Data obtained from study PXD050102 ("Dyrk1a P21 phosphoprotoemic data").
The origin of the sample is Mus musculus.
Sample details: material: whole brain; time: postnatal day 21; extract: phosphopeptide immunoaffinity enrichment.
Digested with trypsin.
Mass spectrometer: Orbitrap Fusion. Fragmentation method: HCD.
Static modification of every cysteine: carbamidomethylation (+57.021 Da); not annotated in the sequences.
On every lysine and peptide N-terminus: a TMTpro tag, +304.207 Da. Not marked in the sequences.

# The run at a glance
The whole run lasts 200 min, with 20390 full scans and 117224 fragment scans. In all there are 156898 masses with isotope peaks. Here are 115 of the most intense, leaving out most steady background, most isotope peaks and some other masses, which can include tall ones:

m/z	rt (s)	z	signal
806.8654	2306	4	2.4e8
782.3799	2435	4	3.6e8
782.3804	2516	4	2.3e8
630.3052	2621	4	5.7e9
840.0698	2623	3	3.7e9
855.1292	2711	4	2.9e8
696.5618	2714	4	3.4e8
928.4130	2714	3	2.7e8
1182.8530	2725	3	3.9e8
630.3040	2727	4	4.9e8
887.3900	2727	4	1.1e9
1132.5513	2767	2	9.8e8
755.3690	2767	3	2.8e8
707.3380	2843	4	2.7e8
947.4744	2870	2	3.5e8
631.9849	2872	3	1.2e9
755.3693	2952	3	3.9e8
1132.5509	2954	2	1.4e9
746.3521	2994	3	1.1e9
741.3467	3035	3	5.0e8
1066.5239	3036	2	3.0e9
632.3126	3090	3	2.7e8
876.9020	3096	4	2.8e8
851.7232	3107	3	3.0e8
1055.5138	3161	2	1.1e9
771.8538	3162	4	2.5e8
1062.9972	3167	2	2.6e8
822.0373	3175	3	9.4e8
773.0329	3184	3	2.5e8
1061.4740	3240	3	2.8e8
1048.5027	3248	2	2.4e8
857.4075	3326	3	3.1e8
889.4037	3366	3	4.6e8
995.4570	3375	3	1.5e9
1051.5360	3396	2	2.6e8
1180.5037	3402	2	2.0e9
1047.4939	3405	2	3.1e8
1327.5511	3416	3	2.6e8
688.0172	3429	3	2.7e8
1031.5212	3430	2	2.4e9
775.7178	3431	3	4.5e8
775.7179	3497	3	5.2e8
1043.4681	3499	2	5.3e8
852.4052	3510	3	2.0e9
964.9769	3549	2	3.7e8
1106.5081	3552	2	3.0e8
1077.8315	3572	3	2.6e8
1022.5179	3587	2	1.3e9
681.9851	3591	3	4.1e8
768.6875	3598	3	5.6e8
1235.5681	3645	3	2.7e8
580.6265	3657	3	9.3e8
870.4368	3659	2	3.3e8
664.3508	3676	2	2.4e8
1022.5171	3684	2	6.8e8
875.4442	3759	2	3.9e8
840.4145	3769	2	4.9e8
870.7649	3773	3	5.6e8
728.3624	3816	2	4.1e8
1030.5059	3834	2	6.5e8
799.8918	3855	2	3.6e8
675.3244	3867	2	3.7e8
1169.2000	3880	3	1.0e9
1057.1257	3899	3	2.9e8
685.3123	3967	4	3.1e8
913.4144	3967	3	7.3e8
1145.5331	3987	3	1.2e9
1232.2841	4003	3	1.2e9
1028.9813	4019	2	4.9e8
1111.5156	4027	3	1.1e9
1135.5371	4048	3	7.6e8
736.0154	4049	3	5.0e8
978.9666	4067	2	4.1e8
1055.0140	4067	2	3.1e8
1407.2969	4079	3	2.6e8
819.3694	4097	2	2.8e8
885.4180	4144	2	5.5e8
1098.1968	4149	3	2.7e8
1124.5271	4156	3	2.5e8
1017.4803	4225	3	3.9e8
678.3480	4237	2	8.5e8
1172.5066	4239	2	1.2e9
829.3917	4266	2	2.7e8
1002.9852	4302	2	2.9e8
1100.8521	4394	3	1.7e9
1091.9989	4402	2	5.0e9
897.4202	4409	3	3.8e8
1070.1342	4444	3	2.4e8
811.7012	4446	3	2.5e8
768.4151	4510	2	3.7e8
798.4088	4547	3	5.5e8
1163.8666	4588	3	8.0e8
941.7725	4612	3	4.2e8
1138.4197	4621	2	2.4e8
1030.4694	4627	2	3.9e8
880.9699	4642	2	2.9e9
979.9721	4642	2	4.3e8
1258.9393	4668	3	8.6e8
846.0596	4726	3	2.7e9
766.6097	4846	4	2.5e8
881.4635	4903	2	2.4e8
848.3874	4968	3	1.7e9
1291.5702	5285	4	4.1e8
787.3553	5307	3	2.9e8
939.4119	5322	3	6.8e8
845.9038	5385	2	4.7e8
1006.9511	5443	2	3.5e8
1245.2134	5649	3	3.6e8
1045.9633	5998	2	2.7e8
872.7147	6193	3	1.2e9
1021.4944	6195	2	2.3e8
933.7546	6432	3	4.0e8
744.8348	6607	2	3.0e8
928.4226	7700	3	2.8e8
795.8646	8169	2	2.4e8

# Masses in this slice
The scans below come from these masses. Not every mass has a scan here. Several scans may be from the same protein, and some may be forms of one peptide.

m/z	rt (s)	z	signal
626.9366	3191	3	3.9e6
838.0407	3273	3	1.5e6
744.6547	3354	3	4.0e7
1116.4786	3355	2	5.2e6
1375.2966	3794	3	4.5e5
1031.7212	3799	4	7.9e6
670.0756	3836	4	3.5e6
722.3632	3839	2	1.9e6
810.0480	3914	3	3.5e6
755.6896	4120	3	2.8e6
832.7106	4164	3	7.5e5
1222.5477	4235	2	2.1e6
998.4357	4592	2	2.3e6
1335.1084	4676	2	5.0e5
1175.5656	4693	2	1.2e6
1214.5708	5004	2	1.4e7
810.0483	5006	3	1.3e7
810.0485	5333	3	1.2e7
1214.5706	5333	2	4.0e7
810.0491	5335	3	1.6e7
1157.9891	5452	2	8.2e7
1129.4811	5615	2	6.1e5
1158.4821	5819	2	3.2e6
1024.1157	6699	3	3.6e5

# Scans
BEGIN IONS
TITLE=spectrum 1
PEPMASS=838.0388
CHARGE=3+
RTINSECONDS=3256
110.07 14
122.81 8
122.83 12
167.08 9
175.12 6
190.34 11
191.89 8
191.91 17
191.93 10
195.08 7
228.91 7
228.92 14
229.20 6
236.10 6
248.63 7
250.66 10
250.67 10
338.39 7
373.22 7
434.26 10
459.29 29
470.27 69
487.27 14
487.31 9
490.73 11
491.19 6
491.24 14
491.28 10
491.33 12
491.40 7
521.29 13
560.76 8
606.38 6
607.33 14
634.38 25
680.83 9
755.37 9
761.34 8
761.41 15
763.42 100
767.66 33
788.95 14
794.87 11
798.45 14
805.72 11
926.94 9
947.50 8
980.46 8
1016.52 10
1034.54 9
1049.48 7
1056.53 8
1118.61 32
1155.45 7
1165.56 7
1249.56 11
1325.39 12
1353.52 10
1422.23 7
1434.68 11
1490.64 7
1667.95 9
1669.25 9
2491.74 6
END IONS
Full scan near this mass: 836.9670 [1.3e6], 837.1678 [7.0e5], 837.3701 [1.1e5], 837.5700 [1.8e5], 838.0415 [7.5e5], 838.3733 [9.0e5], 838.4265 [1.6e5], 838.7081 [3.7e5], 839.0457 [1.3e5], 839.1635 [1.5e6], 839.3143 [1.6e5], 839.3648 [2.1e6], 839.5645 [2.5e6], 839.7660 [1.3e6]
Candidates, best first: {"ESLEPSSMEAS[+79.9663]PEM[+15.9949]HPPTR": "99%"}
Source protein: Brain-enriched guanylate kinase-associated protein (Begain, Q68EF6)
Marked peaks:
- 110.07: immonium H
- 175.12: y1
- 373.22: y3
- 434.26: b1
- 470.27: y4
- 490.73: y8^2+
- 491.24: y8^2+ M+1
- 521.29: b2
- 560.76: y10-98^2+
- 606.38: a3
- 607.33: y5
- 634.38: b3
- 763.42: b4
- 947.50: b6
- 980.46: y8
- 1016.52: b7-18
- 1034.54: b7
- 1049.48: y9-98
- 1165.56: b8
- 1249.56: y11-98
- 1434.68: b11-98

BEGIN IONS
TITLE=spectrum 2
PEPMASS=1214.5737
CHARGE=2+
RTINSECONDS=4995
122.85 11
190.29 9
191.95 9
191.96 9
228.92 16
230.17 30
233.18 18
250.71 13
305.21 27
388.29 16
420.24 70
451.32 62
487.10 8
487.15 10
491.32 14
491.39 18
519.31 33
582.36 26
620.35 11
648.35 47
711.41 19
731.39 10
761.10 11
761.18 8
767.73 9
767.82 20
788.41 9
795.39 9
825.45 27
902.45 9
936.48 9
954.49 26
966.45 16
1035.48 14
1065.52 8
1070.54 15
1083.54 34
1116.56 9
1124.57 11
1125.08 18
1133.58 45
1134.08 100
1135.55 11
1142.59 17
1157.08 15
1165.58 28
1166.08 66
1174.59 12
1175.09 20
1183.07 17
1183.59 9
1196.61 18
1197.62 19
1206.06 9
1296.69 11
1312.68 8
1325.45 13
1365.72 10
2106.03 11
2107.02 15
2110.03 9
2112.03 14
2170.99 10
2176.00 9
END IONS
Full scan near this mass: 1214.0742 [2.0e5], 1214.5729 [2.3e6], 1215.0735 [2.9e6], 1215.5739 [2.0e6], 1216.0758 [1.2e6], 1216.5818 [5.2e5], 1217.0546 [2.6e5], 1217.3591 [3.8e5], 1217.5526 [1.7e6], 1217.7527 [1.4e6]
Candidates, best first: {"DVEM[+15.9949]GNS[+79.9663]VIEENEMK": "99%"}
Source protein: Excitatory amino acid transporter 1 (Slc1a3, P56564)
Marked peaks:
- 305.21: whole tag
- 420.24: b1
- 451.32: y1
- 491.32: a2
- 519.31: b2
- 582.36: y2
- 620.35: a3
- 648.35: b3
- 711.41: y3
- 731.39: b4-64
- 788.41: b5-64
- 795.39: b4
- 825.45: y4
- 902.45: b6-64
- 936.48: y5-18
- 954.49: y5
- 966.45: b6
- 1035.48: b7-98
- 1065.52: y6-18
- 1083.54: y6
- 1165.58: parent-98^2+
- 1166.08: parent-98^2+ M+1
- 1196.61: y7
- 1197.62: y7 M+1
- 1206.06: parent-17^2+

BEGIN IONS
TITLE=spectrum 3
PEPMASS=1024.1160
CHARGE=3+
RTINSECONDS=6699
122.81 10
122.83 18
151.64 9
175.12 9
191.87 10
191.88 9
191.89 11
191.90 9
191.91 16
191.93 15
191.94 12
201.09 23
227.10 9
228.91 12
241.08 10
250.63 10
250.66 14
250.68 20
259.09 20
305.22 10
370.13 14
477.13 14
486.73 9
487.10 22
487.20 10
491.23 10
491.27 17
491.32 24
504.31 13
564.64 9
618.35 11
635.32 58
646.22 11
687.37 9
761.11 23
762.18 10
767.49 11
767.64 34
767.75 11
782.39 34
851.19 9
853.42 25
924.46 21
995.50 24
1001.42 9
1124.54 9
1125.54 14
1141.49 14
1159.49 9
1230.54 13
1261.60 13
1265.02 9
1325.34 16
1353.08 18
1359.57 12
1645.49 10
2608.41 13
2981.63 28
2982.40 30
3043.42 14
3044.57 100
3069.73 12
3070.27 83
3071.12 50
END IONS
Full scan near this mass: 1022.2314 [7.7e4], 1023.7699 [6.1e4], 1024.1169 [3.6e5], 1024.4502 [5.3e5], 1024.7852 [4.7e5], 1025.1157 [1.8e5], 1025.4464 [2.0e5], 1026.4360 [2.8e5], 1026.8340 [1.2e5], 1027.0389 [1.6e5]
Candidates, best first: {"AQNS[+79.9663]TDSAAEEEEEAEAAAFPEAYR": "85%", "AQNST[+79.9663]DSAAEEEEEAEAAAFPEAYR": "15%"}
Source protein: Brain-enriched guanylate kinase-associated protein (Begain, Q68EF6)
Marked peaks for the leading candidate:
- 175.12: y1
- 305.22: whole tag
- 504.31: b2
- 618.35: b3
- 635.32: y5
- 687.37: b4-98
- 782.39: y6
- 853.42: y7
- 924.46: y8
- 995.50: y9
- 1001.42: b6
- 1124.54: y10
- 1141.49: b8-18
- 1159.49: b8
- 1230.54: b9
- 1261.60: b10-98
- 1359.57: b10

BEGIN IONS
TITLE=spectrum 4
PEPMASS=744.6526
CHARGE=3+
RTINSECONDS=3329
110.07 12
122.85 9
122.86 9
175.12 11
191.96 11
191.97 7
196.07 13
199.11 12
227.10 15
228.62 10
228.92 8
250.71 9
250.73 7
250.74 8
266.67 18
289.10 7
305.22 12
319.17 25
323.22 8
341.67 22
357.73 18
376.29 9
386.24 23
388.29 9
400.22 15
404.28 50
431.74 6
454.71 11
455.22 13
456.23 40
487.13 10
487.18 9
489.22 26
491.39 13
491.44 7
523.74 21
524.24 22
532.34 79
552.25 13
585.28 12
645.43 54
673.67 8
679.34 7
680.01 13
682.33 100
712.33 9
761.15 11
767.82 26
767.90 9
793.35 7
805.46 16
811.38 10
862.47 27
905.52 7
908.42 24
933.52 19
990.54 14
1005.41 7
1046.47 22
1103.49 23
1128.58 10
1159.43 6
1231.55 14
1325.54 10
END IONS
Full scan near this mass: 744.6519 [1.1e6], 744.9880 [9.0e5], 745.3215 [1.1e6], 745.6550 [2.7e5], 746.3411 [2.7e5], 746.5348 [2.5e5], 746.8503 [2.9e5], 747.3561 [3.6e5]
Candidates, best first: {"VQLCGAGS[+79.9663]S[+79.9663]PEPEHGSR": "99%"}
Source protein: Brain-enriched guanylate kinase-associated protein (Begain, Q68EF6)
Marked peaks:
- 110.07: immonium H
- 175.12: y1
- 199.11: int. PE-28
- 227.10: int. PE
- 228.62: y4^2+
- 289.10: int. CGA
- 305.22: whole tag
- 319.17: y3
- 341.67: y6^2+
- 376.29: a1
- 404.28: b1
- 454.71: y8^2+
- 456.23: y4
- 489.22: y9-98^2+
- 532.34: b2
- 585.28: y5
- 645.43: b3
- 682.33: y6
- 793.35: y7-18
- 805.46: b4
- 811.38: y7
- 862.47: b5
- 905.52: a6
- 908.42: y8
- 933.52: b6
- 990.54: b7

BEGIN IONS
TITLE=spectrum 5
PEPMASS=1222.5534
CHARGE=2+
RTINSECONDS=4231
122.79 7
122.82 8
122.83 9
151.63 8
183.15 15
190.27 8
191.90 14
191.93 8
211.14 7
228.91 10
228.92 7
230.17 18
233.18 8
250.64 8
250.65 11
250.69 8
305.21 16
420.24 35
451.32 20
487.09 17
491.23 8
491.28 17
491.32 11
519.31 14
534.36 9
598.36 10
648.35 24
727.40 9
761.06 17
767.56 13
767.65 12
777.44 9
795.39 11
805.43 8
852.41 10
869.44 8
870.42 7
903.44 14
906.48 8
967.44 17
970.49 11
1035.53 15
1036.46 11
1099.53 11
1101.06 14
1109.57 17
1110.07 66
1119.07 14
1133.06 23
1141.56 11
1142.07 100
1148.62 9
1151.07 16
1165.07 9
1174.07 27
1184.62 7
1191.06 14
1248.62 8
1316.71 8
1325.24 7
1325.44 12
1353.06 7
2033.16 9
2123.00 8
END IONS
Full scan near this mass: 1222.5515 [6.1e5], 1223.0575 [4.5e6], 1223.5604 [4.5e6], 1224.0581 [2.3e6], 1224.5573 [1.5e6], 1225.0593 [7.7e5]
Compared with scan 2, this peptide measures about 15.96 Da heavier. The peaks in common include that scan's b1, b2, b3, b4 and y1.
Candidates, best first: {"DVEM[+15.9949]GNS[+79.9663]VIEENEM[+15.9949]K": "90%"}
Source protein: Excitatory amino acid transporter 1 (Slc1a3, P56564)
Marked peaks:
- 305.21: whole tag
- 420.24: b1
- 451.32: y1
- 491.32: a2
- 519.31: b2
- 534.36: y2-64
- 598.36: y2
- 648.35: b3
- 727.40: y3
- 777.44: y4-64
- 795.39: b4
- 852.41: b5
- 906.48: y5-64
- 970.49: y5
- 1035.53: y6-64
- 1099.53: y6

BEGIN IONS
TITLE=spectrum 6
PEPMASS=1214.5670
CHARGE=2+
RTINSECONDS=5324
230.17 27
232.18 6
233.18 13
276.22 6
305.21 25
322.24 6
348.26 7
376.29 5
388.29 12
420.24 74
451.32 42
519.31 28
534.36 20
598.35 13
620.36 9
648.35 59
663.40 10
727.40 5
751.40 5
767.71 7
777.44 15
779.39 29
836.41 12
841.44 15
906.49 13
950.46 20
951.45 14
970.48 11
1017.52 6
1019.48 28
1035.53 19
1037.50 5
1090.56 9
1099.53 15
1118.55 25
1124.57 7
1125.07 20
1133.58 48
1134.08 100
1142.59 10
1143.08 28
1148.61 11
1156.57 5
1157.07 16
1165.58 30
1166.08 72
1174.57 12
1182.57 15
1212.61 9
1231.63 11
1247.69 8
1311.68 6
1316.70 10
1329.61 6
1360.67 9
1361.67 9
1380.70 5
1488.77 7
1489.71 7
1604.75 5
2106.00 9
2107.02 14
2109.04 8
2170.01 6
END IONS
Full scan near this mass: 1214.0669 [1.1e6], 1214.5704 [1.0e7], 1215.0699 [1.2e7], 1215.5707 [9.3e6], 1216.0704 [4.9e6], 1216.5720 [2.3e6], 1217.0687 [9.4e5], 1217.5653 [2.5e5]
The same precursor as scan 2, but 5 min later. A modification may sit on another residue here, which would move the fragments between the two sites. The peaks in common include scan 2's b1, b2, b3 and y1.
Candidates, best first: {"DVEMGNS[+79.9663]VIEENEM[+15.9949]K": "99%"}
Source protein: Excitatory amino acid transporter 1 (Slc1a3, P56564)
Marked peaks:
- 305.21: whole tag
- 420.24: b1
- 451.32: y1
- 519.31: b2
- 534.36: y2-64
- 598.35: y2
- 620.36: a3
- 648.35: b3
- 663.40: y3-64
- 727.40: y3
- 751.40: a4
- 777.44: y4-64
- 779.39: b4
- 836.41: b5
- 841.44: y4
- 906.49: y5-64
- 950.46: b6
- 970.48: y5
- 1019.48: b7-98
- 1035.53: y6-64
- 1099.53: y6
- 1118.55: b8-98
- 1148.61: y7-64
- 1165.58: parent-98^2+
- 1166.08: parent-98^2+ M+1
- 1182.57: parent-64^2+
- 1212.61: y7
- 1231.63: b9-98
- 1247.69: y8-64
- 1311.68: y8
- 1329.61: b9
- 1360.67: b10-98
- 1361.67: b10-98 M+1
- 1380.70: y9-98
- 1489.71: b11-98

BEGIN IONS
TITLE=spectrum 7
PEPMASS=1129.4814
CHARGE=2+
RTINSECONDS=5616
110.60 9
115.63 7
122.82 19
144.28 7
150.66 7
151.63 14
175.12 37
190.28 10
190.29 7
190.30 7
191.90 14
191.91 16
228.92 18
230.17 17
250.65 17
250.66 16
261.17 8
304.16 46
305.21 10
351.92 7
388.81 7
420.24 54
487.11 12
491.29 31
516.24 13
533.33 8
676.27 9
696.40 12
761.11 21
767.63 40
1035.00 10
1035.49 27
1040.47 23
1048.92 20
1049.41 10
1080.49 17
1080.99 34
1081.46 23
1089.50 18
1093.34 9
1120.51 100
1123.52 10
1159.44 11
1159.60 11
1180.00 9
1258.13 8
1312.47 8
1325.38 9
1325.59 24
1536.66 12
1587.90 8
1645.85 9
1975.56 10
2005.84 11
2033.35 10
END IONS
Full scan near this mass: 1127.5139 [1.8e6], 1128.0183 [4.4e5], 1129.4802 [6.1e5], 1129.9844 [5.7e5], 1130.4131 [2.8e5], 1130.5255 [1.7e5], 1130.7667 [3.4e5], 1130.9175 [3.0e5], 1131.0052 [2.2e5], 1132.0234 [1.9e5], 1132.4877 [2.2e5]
Candidates, best first: {"DIYCS[+79.9663]DPALYCPDER": "99%"}
Source protein: Brain-enriched guanylate kinase-associated protein (Begain, Q68EF6)
Marked peaks:
- 175.12: y1
- 304.16: y2
- 305.21: whole tag
- 420.24: b1
- 516.24: y4
- 533.33: b2
- 676.27: y5
- 1040.47: b6-98
- 1080.49: parent-98^2+
- 1080.99: parent-98^2+ M+1
- 1120.51: y9

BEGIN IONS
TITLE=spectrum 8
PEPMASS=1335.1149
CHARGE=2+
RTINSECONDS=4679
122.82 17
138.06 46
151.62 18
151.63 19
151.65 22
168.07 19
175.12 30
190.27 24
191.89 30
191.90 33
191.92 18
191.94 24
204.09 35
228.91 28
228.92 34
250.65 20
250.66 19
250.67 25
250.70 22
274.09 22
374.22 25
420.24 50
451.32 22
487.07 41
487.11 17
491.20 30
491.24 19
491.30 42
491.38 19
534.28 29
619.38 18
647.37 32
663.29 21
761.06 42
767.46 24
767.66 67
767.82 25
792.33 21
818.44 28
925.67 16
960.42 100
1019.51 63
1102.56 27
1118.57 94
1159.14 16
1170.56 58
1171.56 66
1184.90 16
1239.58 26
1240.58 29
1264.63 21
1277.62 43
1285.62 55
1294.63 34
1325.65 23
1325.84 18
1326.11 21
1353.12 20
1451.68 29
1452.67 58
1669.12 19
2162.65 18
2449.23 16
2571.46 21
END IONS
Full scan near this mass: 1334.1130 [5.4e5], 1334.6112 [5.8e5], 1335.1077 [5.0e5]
Candidates, best first: {"DNLGNSNVPDS[+79.9663]PIPAECEAAGR isolated at M+2": "99%"}
Source protein: Melanoma inhibitory activity protein 2 (Mia2, Q91ZV0)
Marked peaks:
- 175.12: y1
- 374.22: y4
- 420.24: b1
- 534.28: b2
- 619.38: a3
- 647.37: b3
- 663.29: y6
- 792.33: y7
- 818.44: b5
- 960.42: y9
- 1019.51: b7
- 1118.57: b8
- 1170.56: y11
- 1171.56: y11 M+1
- 1239.58: y12-98
- 1240.58: y12-98 M+1

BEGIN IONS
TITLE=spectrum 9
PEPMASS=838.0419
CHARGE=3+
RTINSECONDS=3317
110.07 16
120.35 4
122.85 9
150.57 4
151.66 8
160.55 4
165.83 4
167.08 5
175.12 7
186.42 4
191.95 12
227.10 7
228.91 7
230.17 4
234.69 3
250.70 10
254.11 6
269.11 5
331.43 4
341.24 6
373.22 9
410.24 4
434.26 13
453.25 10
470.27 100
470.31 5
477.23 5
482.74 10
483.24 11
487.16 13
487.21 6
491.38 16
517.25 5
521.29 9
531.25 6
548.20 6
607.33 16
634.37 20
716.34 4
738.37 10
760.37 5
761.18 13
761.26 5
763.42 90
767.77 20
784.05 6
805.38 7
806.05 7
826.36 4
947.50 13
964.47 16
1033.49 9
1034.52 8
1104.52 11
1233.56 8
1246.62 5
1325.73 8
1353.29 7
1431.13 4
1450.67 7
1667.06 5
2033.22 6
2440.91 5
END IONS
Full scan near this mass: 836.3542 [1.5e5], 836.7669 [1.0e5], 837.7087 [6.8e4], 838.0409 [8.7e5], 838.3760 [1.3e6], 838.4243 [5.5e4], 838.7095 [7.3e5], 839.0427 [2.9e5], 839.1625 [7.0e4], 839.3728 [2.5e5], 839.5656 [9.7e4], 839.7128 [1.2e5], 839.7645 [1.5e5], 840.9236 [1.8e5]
The same precursor as scan 1. A modification may sit on another residue here, which would move the fragments between the two sites. The peaks in common include that scan's b2, b3, b4, b6, y1, y3, y4 and y5.
Candidates, best first: {"ESLEPSSM[+15.9949]EAS[+79.9663]PEMHPPTR": "99%"}
Source protein: Brain-enriched guanylate kinase-associated protein (Begain, Q68EF6)
Marked peaks:
- 110.07: immonium H
- 175.12: y1
- 227.10: int. EP
- 269.11: int. MH
- 373.22: y3
- 434.26: b1
- 453.25: y4-17
- 470.27: y4
- 482.74: y8^2+
- 483.24: y8^2+ M+1
- 517.25: y9-98^2+
- 521.29: b2
- 548.20: int. PSSM[+15.9949]E
- 607.33: y5
- 634.37: b3
- 738.37: y6
- 763.42: b4
- 805.38: parent-98^3+
- 826.36: y15-98^2+
- 947.50: b6
- 964.47: y8
- 1033.49: y9-98
- 1104.52: y10-98
- 1233.56: y11-98
- 1246.62: b9-64
- 1450.67: b11-98

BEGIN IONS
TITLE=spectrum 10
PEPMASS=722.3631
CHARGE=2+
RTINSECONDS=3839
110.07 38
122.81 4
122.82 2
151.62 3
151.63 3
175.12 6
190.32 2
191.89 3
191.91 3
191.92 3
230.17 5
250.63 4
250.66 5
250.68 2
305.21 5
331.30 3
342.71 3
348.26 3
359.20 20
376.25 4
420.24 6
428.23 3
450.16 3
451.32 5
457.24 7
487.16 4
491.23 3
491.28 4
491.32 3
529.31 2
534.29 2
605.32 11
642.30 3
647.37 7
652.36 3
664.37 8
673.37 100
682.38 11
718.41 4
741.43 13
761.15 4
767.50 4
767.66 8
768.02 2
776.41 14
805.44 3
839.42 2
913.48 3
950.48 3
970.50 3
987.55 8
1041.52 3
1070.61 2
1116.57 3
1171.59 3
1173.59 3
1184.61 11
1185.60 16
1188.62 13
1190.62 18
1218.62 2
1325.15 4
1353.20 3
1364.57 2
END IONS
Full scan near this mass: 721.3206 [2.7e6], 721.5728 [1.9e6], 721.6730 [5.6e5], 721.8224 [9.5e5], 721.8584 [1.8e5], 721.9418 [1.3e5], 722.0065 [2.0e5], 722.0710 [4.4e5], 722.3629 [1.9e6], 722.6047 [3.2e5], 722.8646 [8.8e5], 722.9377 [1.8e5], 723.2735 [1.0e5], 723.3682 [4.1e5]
Candidates, best first: {"AGGDLSLS[+79.9663]PSR": "95%"}
Source protein: Brain-enriched guanylate kinase-associated protein (Begain, Q68EF6)
Marked peaks:
- 175.12: y1
- 305.21: whole tag
- 348.26: a1
- 359.20: y3
- 376.25: b1
- 428.23: y4-98
- 457.24: y9-98^2+
- 605.32: b4
- 673.37: parent-98^2+
- 718.41: b5
- 741.43: y7-98
- 805.44: b6
- 913.48: y9-98
- 970.50: y10-98
- 987.55: b8-98

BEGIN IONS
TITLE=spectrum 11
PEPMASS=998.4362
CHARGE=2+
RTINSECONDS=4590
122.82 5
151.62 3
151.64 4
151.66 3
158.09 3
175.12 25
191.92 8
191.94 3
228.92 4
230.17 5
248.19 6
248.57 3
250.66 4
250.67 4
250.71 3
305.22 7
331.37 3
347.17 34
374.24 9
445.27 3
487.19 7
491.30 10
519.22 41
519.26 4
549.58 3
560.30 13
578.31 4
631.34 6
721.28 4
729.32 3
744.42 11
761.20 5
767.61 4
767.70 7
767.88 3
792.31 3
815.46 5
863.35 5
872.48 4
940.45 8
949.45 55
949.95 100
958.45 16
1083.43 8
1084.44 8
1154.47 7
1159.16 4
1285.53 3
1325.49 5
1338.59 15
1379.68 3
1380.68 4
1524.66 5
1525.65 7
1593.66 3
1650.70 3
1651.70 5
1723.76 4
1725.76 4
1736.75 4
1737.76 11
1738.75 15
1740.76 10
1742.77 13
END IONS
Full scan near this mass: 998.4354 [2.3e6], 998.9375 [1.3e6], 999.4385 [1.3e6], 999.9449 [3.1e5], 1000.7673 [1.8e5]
Candidates, best first: {"S[+79.9663]ADALAGYAASDGDGDR": "99%"}
Source protein: Brain-enriched guanylate kinase-associated protein (Begain, Q68EF6)
Marked peaks:
- 158.09: y1-17
- 175.12: y1
- 305.22: whole tag
- 347.17: y3
- 445.27: b2-98
- 519.22: y5
- 560.30: b3-98
- 631.34: b4-98
- 721.28: y7
- 729.32: b4
- 744.42: b5-98
- 792.31: y8
- 815.46: b6-98
- 863.35: y9
- 872.48: b7-98
- 949.45: parent-98^2+
- 949.95: parent-98^2+ M+1
- 1083.43: y11
- 1084.44: y11 M+1
- 1154.47: y12
- 1338.59: y14
- 1379.68: b12-98
- 1380.68: b12-98 M+1
- 1524.66: y16
- 1525.65: y16 M+1

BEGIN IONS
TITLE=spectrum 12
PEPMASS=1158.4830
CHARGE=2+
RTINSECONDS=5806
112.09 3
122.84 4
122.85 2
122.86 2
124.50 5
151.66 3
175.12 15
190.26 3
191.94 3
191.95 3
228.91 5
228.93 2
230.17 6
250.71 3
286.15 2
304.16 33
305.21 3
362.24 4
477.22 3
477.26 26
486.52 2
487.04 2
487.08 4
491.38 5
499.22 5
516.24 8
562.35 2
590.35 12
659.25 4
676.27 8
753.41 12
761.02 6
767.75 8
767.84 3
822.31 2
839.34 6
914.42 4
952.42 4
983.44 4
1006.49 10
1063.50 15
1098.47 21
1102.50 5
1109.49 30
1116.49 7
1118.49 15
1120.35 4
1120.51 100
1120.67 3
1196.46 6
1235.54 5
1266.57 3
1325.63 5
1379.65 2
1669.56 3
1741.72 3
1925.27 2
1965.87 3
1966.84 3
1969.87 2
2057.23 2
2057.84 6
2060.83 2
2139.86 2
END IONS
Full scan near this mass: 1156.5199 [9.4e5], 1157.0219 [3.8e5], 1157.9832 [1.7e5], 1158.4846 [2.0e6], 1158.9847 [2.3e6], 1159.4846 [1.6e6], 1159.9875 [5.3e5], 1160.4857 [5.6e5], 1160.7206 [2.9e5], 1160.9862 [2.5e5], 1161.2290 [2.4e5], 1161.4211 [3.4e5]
Candidates, best first: {"GDIYCS[+79.9663]DPALYCPDER isolated at M+1": "99%"}
Source protein: Brain-enriched guanylate kinase-associated protein (Begain, Q68EF6)
Marked peaks:
- 112.09: immonium R-17
- 175.12: y1
- 286.15: y2-18
- 304.16: y2
- 305.21: whole tag
- 362.24: b1
- 477.26: b2
- 499.22: y4-17
- 516.24: y4
- 562.35: a3
- 590.35: b3
- 659.25: y5-17
- 676.27: y5
- 753.41: b4
- 822.31: y6-17
- 839.34: y6
- 952.42: y7
- 1102.50: y9-18
- 1120.51: y9
- 1235.54: y10

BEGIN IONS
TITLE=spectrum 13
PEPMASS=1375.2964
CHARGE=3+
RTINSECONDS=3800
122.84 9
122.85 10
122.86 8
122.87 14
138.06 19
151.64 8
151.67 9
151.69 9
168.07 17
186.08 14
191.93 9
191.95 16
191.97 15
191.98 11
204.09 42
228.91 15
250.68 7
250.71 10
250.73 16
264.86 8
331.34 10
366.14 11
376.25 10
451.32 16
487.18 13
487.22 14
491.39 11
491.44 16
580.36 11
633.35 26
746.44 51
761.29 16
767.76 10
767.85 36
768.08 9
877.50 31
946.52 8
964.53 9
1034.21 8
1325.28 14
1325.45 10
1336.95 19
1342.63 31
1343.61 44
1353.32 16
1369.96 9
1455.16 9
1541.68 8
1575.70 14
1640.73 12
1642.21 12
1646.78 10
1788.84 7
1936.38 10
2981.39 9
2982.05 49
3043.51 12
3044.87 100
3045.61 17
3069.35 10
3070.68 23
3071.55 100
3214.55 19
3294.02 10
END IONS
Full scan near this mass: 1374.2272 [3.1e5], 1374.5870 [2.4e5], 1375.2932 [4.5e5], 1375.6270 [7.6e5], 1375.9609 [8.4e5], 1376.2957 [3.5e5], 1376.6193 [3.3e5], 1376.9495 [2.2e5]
Candidates, best first: {"AGEALPGPAGHGAGGEDEEDEELS[+79.9663]RGDGDSPEAEK": "40%", "AGEALPGPAGHGAGGEDEEDEELSRGDGDS[+79.9663]PEAEK": "20%", "something else": "40%"}
Source protein: Protein jagged-2 (Jag2, Q9QYE5), if the peptide is right
Marked peaks for the leading candidate:
- 376.25: b1
- 451.32: y1
- 580.36: y2
- 633.35: b4
- 746.44: b5
- 877.50: y5
- 946.52: y6-18
- 964.53: y6
- 1342.63: parent-98^3+
- 1640.73: y30-98^2+

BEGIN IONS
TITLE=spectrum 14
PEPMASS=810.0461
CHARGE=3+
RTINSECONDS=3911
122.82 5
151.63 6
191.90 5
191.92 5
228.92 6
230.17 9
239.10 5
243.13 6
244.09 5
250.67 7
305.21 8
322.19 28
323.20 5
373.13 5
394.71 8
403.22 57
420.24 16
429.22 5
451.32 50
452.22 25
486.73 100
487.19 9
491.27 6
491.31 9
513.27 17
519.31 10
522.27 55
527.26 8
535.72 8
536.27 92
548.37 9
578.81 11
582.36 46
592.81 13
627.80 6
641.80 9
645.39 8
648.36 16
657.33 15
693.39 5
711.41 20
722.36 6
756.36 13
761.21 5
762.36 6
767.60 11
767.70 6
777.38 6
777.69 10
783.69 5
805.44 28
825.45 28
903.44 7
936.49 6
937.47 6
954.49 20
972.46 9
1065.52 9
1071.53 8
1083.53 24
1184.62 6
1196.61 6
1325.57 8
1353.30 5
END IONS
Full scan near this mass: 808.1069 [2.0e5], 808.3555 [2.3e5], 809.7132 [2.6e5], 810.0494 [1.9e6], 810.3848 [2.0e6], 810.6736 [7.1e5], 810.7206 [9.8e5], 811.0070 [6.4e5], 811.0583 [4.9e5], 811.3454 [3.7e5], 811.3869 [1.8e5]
The same neutral mass as scan 6, at another charge, but 24 min earlier. A modification may sit on another residue here, which would move the fragments between the two sites. Shared peaks include scan 6's b1, b2, b3 and y1.
Candidates, best first: {"DVEM[+15.9949]GNS[+79.9663]VIEENEMK": "99%"}
Source protein: Excitatory amino acid transporter 1 (Slc1a3, P56564)
Marked peaks:
- 305.21: whole tag
- 373.13: int. EEN
- 420.24: b1
- 451.32: y1
- 491.31: a2
- 519.31: b2
- 582.36: y2
- 648.36: b3
- 693.39: y3-18
- 711.41: y3
- 777.38: parent-98^3+
- 825.45: y4
- 936.49: y5-18
- 937.47: y5-17
- 954.49: y5
- 1065.52: y6-18
- 1083.53: y6
- 1196.61: y7

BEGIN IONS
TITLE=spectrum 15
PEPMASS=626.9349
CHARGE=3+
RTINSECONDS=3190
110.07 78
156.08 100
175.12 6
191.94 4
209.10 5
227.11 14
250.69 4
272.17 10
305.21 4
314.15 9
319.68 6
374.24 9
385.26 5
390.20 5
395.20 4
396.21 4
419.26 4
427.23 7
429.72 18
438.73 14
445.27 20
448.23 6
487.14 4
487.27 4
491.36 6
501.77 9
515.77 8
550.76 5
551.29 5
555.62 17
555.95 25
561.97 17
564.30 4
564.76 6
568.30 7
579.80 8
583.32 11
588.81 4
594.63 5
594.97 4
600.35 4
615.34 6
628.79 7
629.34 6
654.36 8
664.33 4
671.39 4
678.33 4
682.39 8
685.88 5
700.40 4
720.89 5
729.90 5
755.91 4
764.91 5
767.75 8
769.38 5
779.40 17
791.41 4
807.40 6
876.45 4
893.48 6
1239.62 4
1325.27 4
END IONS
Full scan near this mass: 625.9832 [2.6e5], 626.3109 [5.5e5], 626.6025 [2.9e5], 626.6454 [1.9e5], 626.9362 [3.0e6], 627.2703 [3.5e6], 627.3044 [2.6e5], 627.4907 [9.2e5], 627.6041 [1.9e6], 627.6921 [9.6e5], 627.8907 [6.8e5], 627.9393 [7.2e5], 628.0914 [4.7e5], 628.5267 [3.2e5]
Candidates, best first: {"NY[+79.9663]SSS[+79.9663]PPCHLPR": "35%", "NYS[+79.9663]SS[+79.9663]PPCHLPR": "20%", "NY[+79.9663]S[+79.9663]SSPPCHLPR": "15%", "NYSS[+79.9663]S[+79.9663]PPCHLPR": "10%", "something else": "20%"}
Source protein: Transcriptional repressor NF-X1 (Nfx1, B1AY10), if the peptide is right
Marked peaks for the leading candidate:
- 110.07: immonium H
- 175.12: y1
- 272.17: y2
- 305.21: whole tag
- 385.26: y3
- 390.20: y6^2+
- 419.26: b1
- 438.73: y7^2+
- 779.40: y6
- 876.45: y7

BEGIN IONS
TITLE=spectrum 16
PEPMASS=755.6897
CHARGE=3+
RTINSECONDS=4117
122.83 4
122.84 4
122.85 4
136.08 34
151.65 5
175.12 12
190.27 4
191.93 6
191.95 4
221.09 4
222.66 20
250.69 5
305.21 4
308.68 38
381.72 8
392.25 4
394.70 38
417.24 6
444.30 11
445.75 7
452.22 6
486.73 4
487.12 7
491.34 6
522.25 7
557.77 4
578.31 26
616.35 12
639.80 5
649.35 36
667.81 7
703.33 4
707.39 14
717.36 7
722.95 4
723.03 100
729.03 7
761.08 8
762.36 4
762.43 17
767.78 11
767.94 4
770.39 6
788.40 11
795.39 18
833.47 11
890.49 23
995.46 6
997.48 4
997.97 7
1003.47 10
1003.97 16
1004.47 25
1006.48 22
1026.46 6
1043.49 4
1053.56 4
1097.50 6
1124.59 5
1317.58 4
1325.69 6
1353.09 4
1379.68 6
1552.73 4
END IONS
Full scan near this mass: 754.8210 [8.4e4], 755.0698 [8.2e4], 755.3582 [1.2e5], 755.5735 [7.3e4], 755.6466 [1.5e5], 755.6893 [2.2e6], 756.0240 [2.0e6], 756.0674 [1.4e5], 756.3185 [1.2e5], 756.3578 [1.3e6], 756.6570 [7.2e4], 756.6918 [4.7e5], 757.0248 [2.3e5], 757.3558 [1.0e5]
Relative to scan 11, this peptide measures about 269.19 Da heavier. The peaks in common include that scan's y1. Moved by the same mass: that scan's y3 to 616.35 (y5 here), y5 to 788.40 (y7 here).
Candidates, best first: {"SADALAGYAAS[+79.9663]DGDGDRLR": "99%"}
Source protein: Brain-enriched guanylate kinase-associated protein (Begain, Q68EF6)
Marked peaks:
- 136.08: immonium Y
- 175.12: y1
- 221.09: int. GY
- 222.66: y3^2+
- 305.21: whole tag
- 308.68: y5^2+
- 392.25: b1
- 394.70: y7^2+
- 444.30: y3
- 452.22: y8^2+
- 486.73: y9-98^2+
- 522.25: y10-98^2+
- 557.77: y11-98^2+
- 578.31: b3
- 616.35: y5
- 649.35: b4
- 667.81: y13-98^2+
- 703.33: y14-98^2+
- 723.03: parent-98^3+
- 762.43: b5
- 770.39: y7-18
- 788.40: y7
- 795.39: y16-98^2+
- 833.47: b6
- 890.49: b7
- 1043.49: y10-98
- 1053.56: b8
- 1124.59: b9
- 1379.68: b12-98

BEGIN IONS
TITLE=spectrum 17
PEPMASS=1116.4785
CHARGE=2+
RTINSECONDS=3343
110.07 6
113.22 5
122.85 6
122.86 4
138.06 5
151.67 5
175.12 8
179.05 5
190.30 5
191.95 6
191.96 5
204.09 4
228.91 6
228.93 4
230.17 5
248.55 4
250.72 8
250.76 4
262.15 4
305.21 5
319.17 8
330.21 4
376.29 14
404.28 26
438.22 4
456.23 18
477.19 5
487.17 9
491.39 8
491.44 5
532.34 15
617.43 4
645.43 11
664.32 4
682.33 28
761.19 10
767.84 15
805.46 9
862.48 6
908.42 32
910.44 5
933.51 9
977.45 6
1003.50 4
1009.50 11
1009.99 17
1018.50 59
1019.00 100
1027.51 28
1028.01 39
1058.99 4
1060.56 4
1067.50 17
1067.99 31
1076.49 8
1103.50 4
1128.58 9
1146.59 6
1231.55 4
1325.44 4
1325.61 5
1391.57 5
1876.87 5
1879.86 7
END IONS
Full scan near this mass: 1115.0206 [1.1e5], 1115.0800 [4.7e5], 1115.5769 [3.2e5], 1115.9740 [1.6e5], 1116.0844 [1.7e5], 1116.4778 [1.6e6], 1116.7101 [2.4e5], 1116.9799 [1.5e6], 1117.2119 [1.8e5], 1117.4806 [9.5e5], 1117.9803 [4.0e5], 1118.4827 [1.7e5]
Same neutral mass as scan 4, at another charge and at about the same time. Shared peaks include scan 4's b4, b5, b6, y1, y3, y4, y6 and y8.
Candidates, best first: {"VQLCGAGS[+79.9663]S[+79.9663]PEPEHGSR": "99%"}
Source protein: Brain-enriched guanylate kinase-associated protein (Begain, Q68EF6)
Marked peaks:
- 110.07: immonium H
- 175.12: y1
- 262.15: y2
- 305.21: whole tag
- 319.17: y3
- 376.29: a1
- 404.28: b1
- 438.22: y4-18
- 456.23: y4
- 532.34: b2
- 617.43: a3
- 645.43: b3
- 664.32: y6-18
- 682.33: y6
- 805.46: b4
- 862.48: b5
- 908.42: y8
- 933.51: b6
- 977.45: y9-98

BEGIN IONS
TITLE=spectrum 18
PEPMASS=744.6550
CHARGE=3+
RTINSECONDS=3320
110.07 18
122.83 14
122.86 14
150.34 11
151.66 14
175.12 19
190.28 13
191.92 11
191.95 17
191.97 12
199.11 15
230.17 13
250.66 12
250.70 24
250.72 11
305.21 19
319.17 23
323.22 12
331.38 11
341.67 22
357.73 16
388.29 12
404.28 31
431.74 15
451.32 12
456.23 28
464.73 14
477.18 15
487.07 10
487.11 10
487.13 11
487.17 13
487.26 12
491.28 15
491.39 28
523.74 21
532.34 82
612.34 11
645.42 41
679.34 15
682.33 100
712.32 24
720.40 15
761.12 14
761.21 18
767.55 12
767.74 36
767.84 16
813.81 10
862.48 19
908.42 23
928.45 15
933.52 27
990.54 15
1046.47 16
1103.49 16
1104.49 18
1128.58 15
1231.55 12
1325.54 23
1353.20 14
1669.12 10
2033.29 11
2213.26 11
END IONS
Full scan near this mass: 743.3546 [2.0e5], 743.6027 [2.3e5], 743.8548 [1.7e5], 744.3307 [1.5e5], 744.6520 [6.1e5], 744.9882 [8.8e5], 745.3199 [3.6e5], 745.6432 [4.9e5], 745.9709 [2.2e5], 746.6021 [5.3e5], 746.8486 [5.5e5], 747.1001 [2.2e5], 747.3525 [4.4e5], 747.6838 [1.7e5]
Same neutral mass as scan 17, at another charge and at about the same time. The peaks in common include scan 17's b3, b5, b6, y1, y3, y4, y6 and y8.
Candidates, best first: {"VQLCGAGS[+79.9663]S[+79.9663]PEPEHGSR": "99%"}
Source protein: Brain-enriched guanylate kinase-associated protein (Begain, Q68EF6)
Marked peaks:
- 110.07: immonium H
- 175.12: y1
- 305.21: whole tag
- 319.17: y3
- 341.67: y6^2+
- 404.28: b1
- 456.23: y4
- 532.34: b2
- 645.42: b3
- 682.33: y6
- 862.48: b5
- 908.42: y8
- 933.52: b6
- 990.54: b7

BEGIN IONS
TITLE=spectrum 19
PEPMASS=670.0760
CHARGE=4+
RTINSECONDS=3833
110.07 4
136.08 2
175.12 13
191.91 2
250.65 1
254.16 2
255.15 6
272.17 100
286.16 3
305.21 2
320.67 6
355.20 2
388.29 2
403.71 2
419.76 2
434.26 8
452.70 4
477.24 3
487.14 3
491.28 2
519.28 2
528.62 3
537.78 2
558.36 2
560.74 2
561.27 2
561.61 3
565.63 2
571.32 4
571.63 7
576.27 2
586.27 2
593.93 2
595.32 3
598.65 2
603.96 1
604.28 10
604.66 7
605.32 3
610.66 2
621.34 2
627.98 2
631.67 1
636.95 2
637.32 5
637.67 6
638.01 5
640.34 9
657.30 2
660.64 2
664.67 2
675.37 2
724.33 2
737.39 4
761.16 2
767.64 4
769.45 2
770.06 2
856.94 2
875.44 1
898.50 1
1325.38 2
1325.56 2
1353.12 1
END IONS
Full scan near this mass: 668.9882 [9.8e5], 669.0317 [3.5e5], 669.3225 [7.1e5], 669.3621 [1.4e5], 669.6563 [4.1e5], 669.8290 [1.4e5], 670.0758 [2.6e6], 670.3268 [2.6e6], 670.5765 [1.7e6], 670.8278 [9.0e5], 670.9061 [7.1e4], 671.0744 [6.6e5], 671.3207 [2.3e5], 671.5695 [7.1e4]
Candidates, best first: {"EHS[+79.9663]PS[+79.9663]ESEKEVVIADPR": "60%", "EHS[+79.9663]PSES[+79.9663]EKEVVIADPR": "40%"}
Source protein: Transcriptional repressor NF-X1 (Nfx1, B1AY10)
Marked peaks for the leading candidate:
- 110.07: immonium H
- 175.12: y1
- 254.16: y2-18
- 255.15: y2-17
- 272.17: y2
- 286.16: b2^2+
- 305.21: whole tag
- 320.67: b3-98^2+
- 434.26: b1
- 452.70: b5-98^2+
- 560.74: b7-98^2+
- 571.32: b2
- 593.93: b9^3+
- 636.95: b10^3+
- 640.34: b3-98
- 737.39: b4-98
- 769.45: y7
- 898.50: y8

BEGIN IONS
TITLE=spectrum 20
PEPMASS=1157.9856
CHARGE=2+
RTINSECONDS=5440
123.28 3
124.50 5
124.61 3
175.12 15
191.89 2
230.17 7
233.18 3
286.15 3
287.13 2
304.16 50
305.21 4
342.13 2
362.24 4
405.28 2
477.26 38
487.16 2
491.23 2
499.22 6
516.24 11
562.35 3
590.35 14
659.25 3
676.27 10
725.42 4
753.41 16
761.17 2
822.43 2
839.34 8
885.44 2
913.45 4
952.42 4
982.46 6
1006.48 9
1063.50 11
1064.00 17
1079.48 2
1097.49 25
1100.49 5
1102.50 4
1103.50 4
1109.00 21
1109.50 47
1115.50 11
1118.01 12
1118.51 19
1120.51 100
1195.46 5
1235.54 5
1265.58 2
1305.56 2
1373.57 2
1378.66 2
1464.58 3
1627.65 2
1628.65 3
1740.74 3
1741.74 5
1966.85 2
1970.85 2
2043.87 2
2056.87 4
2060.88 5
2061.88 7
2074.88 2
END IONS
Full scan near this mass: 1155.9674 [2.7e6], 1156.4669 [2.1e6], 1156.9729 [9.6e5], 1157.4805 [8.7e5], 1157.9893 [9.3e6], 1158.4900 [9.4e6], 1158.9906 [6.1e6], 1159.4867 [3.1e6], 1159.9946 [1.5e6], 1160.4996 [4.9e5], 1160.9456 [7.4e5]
Compared with scan 7, this peptide measures about 57.01 Da heavier. Shared peaks include scan 7's y1, y2, y4, y5 and y9. Moved by the same mass: scan 7's b2 to 590.35 (b3 here).
Candidates, best first: {"GDIYCS[+79.9663]DPALYCPDER": "99%"}
Source protein: Brain-enriched guanylate kinase-associated protein (Begain, Q68EF6)
Marked peaks:
- 175.12: y1
- 286.15: y2-18
- 287.13: y2-17
- 304.16: y2
- 305.21: whole tag
- 342.13: int. PDE
- 362.24: b1
- 477.26: b2
- 499.22: y4-17
- 516.24: y4
- 562.35: a3
- 590.35: b3
- 659.25: y5-17
- 676.27: y5
- 725.42: a4
- 753.41: b4
- 839.34: y6
- 885.44: a5
- 913.45: b5
- 952.42: y7
- 982.46: b6-98
- 1097.49: b7-98
- 1102.50: y9-18
- 1103.50: y9-18 M+1
- 1109.00: parent-98^2+
- 1109.50: parent-98^2+ M+1
- 1120.51: y9
- 1195.46: b7
- 1235.54: y10
- 1265.58: b9-98
- 1378.66: b10-98
- 1464.58: y12-98
- 1627.65: y13-98
- 1628.65: y13-98 M+1
- 1740.74: y14-98
- 1741.74: y14-98 M+1

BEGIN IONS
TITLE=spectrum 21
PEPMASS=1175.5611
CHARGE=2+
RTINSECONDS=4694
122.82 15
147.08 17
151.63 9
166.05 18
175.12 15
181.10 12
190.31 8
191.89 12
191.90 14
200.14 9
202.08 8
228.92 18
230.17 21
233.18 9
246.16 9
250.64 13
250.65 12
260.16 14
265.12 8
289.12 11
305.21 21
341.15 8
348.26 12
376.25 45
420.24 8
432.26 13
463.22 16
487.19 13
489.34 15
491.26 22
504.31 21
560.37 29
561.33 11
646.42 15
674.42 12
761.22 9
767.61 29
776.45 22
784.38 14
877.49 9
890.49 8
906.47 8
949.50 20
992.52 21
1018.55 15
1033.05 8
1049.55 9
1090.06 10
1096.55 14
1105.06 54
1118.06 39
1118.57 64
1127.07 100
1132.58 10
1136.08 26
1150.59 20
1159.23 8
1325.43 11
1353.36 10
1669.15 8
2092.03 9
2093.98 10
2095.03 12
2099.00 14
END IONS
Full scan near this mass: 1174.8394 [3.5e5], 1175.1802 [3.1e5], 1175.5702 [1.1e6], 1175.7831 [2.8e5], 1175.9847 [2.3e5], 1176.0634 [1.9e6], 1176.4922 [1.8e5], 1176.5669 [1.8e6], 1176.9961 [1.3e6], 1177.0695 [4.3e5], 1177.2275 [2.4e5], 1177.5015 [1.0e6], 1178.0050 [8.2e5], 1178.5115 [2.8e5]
Candidates, best first: {"AQGLSEQTS[+79.9663]DTSSLESVAR": "75%", "AQGLSEQT[+79.9663]SDTSSLESVAR": "25%"}
Source protein: Transcriptional repressor NF-X1 (Nfx1, B1AY10)
Marked peaks for the leading candidate:
- 175.12: y1
- 246.16: y2
- 305.21: whole tag
- 348.26: a1
- 376.25: b1
- 432.26: y4
- 504.31: b2
- 561.33: b3
- 646.42: a4
- 674.42: b4
- 890.49: b6
- 949.50: y9
- 1018.55: b7

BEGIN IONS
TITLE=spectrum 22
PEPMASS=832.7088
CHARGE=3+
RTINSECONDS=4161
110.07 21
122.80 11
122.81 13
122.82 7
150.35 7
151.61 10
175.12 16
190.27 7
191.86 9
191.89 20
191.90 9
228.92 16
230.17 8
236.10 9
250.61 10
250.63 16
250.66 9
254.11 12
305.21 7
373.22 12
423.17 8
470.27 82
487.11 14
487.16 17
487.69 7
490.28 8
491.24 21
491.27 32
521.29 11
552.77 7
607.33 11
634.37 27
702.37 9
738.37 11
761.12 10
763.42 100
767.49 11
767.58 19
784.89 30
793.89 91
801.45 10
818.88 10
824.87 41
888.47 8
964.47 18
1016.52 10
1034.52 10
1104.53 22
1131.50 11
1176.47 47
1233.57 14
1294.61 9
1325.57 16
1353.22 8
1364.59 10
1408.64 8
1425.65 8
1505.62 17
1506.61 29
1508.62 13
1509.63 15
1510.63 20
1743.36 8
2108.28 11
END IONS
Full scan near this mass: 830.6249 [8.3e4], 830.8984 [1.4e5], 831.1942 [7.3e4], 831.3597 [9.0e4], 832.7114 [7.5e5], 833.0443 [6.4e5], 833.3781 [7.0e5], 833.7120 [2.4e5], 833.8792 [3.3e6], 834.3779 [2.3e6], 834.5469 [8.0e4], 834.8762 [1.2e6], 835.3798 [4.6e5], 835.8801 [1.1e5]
Compared with scan 1, the neutral mass is about 15.99 Da lighter. Shared peaks include scan 1's b2, b3, b4, y1, y3, y4 and y5. Shifted by that mass: scan 1's y8 to 964.47.
Candidates, best first: {"ESLEPSSMEAS[+79.9663]PEMHPPTR": "99%"}
Source protein: Brain-enriched guanylate kinase-associated protein (Begain, Q68EF6)
Marked peaks:
- 110.07: immonium H
- 175.12: y1
- 305.21: whole tag
- 373.22: y3
- 470.27: y4
- 521.29: b2
- 552.77: y10-98^2+
- 607.33: y5
- 634.37: b3
- 738.37: y6
- 763.42: b4
- 964.47: y8
- 1016.52: b7-18
- 1104.53: y10-98
- 1233.57: y11-98
- 1294.61: b9

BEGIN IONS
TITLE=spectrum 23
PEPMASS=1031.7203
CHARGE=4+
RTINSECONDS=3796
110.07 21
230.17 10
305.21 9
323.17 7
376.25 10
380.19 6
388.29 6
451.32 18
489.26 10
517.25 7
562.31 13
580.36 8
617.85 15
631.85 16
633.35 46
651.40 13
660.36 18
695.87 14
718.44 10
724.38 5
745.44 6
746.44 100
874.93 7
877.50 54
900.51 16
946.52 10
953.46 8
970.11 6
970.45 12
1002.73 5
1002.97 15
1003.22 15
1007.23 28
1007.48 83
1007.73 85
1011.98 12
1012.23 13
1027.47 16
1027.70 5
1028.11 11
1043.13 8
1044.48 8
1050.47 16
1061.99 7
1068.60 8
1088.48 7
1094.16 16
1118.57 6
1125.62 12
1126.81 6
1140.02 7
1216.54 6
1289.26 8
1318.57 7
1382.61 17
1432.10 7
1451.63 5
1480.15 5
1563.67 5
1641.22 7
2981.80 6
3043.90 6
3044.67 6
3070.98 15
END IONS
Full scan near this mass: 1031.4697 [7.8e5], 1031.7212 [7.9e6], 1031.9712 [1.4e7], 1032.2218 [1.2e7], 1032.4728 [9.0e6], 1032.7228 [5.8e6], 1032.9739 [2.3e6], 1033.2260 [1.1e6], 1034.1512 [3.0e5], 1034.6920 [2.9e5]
Candidates, best first: {"AGEALPGPAGHGAGGEDEEDEELSRGDGDS[+79.9663]PEAEK": "99%"}
Source protein: Protein jagged-2 (Jag2, Q9QYE5)
Marked peaks:
- 110.07: immonium H
- 305.21: whole tag
- 323.17: int. PGPA
- 376.25: b1
- 380.19: int. PGPAG
- 451.32: y1
- 517.25: int. PGPAGH
- 562.31: b3
- 580.36: y2
- 631.85: b11^2+
- 633.35: b4
- 651.40: y3
- 660.36: b12^2+
- 695.87: b13^2+
- 718.44: a5
- 724.38: b14^2+
- 746.44: b5
- 874.93: b17^2+
- 877.50: y5
- 900.51: b7
- 946.52: y6-98
- 970.11: b27^3+
- 970.45: b27^3+ M+1
- 1007.23: parent-98^4+
- 1007.48: parent-98^4+ M+1
- 1007.73: parent-98^4+ M+2
- 1027.47: b29^3+
- 1050.47: y16-18^2+
- 1068.60: b9
- 1118.57: y8-98
- 1125.62: b10
- 1126.81: y30^3+
- 1216.54: y8
- 1318.57: y22-98^2+
- 1382.61: y24-98^2+

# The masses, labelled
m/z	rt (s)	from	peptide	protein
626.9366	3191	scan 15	NY[+79.9663]SSS[+79.9663]PPCHLPR (only a guess)	Nfx1, if the peptide is right
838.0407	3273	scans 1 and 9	ESLEPSSM[+15.9949]EAS[+79.9663]PEMHPPTR	Begain
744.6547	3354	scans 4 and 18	VQLCGAGS[+79.9663]S[+79.9663]PEPEHGSR	Begain
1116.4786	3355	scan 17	VQLCGAGS[+79.9663]S[+79.9663]PEPEHGSR	Begain
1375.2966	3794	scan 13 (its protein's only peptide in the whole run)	AGEALPGPAGHGAGGEDEEDEELS[+79.9663]RGDGDSPEAEK (only a guess)	Jag2, if the peptide is right (rests on one peptide)
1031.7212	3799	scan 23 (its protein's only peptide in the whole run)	AGEALPGPAGHGAGGEDEEDEELSRGDGDS[+79.9663]PEAEK	Jag2 (rests on one peptide)
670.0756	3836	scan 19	EHS[+79.9663]PS[+79.9663]ESEKEVVIADPR (site uncertain)	Nfx1
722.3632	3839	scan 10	AGGDLSLS[+79.9663]PSR	Begain
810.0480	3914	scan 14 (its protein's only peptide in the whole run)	DVEM[+15.9949]GNS[+79.9663]VIEENEMK	Slc1a3 (rests on one peptide)
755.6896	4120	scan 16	SADALAGYAAS[+79.9663]DGDGDRLR	Begain
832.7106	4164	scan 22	ESLEPSSMEAS[+79.9663]PEMHPPTR	Begain
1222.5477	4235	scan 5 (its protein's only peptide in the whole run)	DVEM[+15.9949]GNS[+79.9663]VIEENEM[+15.9949]K	Slc1a3 (rests on one peptide)
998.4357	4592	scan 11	S[+79.9663]ADALAGYAASDGDGDR	Begain
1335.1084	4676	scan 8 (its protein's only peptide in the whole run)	DNLGNSNVPDS[+79.9663]PIPAECEAAGR isolated at M+2	Mia2 (rests on one peptide)
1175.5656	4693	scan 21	AQGLSEQTS[+79.9663]DTSSLESVAR (site uncertain)	Nfx1
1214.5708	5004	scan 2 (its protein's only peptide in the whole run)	DVEM[+15.9949]GNS[+79.9663]VIEENEMK	Slc1a3 (rests on one peptide)
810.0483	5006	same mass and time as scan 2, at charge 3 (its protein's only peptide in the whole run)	DVEM[+15.9949]GNS[+79.9663]VIEENEMK	Slc1a3 (rests on one peptide)
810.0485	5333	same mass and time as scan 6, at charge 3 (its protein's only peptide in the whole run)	DVEMGNS[+79.9663]VIEENEM[+15.9949]K	Slc1a3 (rests on one peptide)
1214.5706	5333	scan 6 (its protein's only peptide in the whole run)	DVEMGNS[+79.9663]VIEENEM[+15.9949]K	Slc1a3 (rests on one peptide)
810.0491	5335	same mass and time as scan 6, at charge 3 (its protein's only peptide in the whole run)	DVEMGNS[+79.9663]VIEENEM[+15.9949]K	Slc1a3 (rests on one peptide)
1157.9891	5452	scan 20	GDIYCS[+79.9663]DPALYCPDER	Begain
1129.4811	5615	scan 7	DIYCS[+79.9663]DPALYCPDER	Begain
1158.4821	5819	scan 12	GDIYCS[+79.9663]DPALYCPDER isolated at M+1	Begain
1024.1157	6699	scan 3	AQNS[+79.9663]TDSAAEEEEEAEAAAFPEAYR (site uncertain)	Begain

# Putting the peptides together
- Scans 1, 3, 4, 7, 9, 10, 11, 12, 16, 17, 18, 20 and 22: 8 peptides of Brain-enriched guanylate kinase-associated protein (Begain, Q68EF6). These scans cover residues 224-239, 259-283 and 503-568 of its 600 residues.
- Scans 19 and 21: 2 peptides of Transcriptional repressor NF-X1 (Nfx1, B1AY10). These scans cover residues 118-136 and 145-161 of its 1114 residues. Scan 15 may belong here too.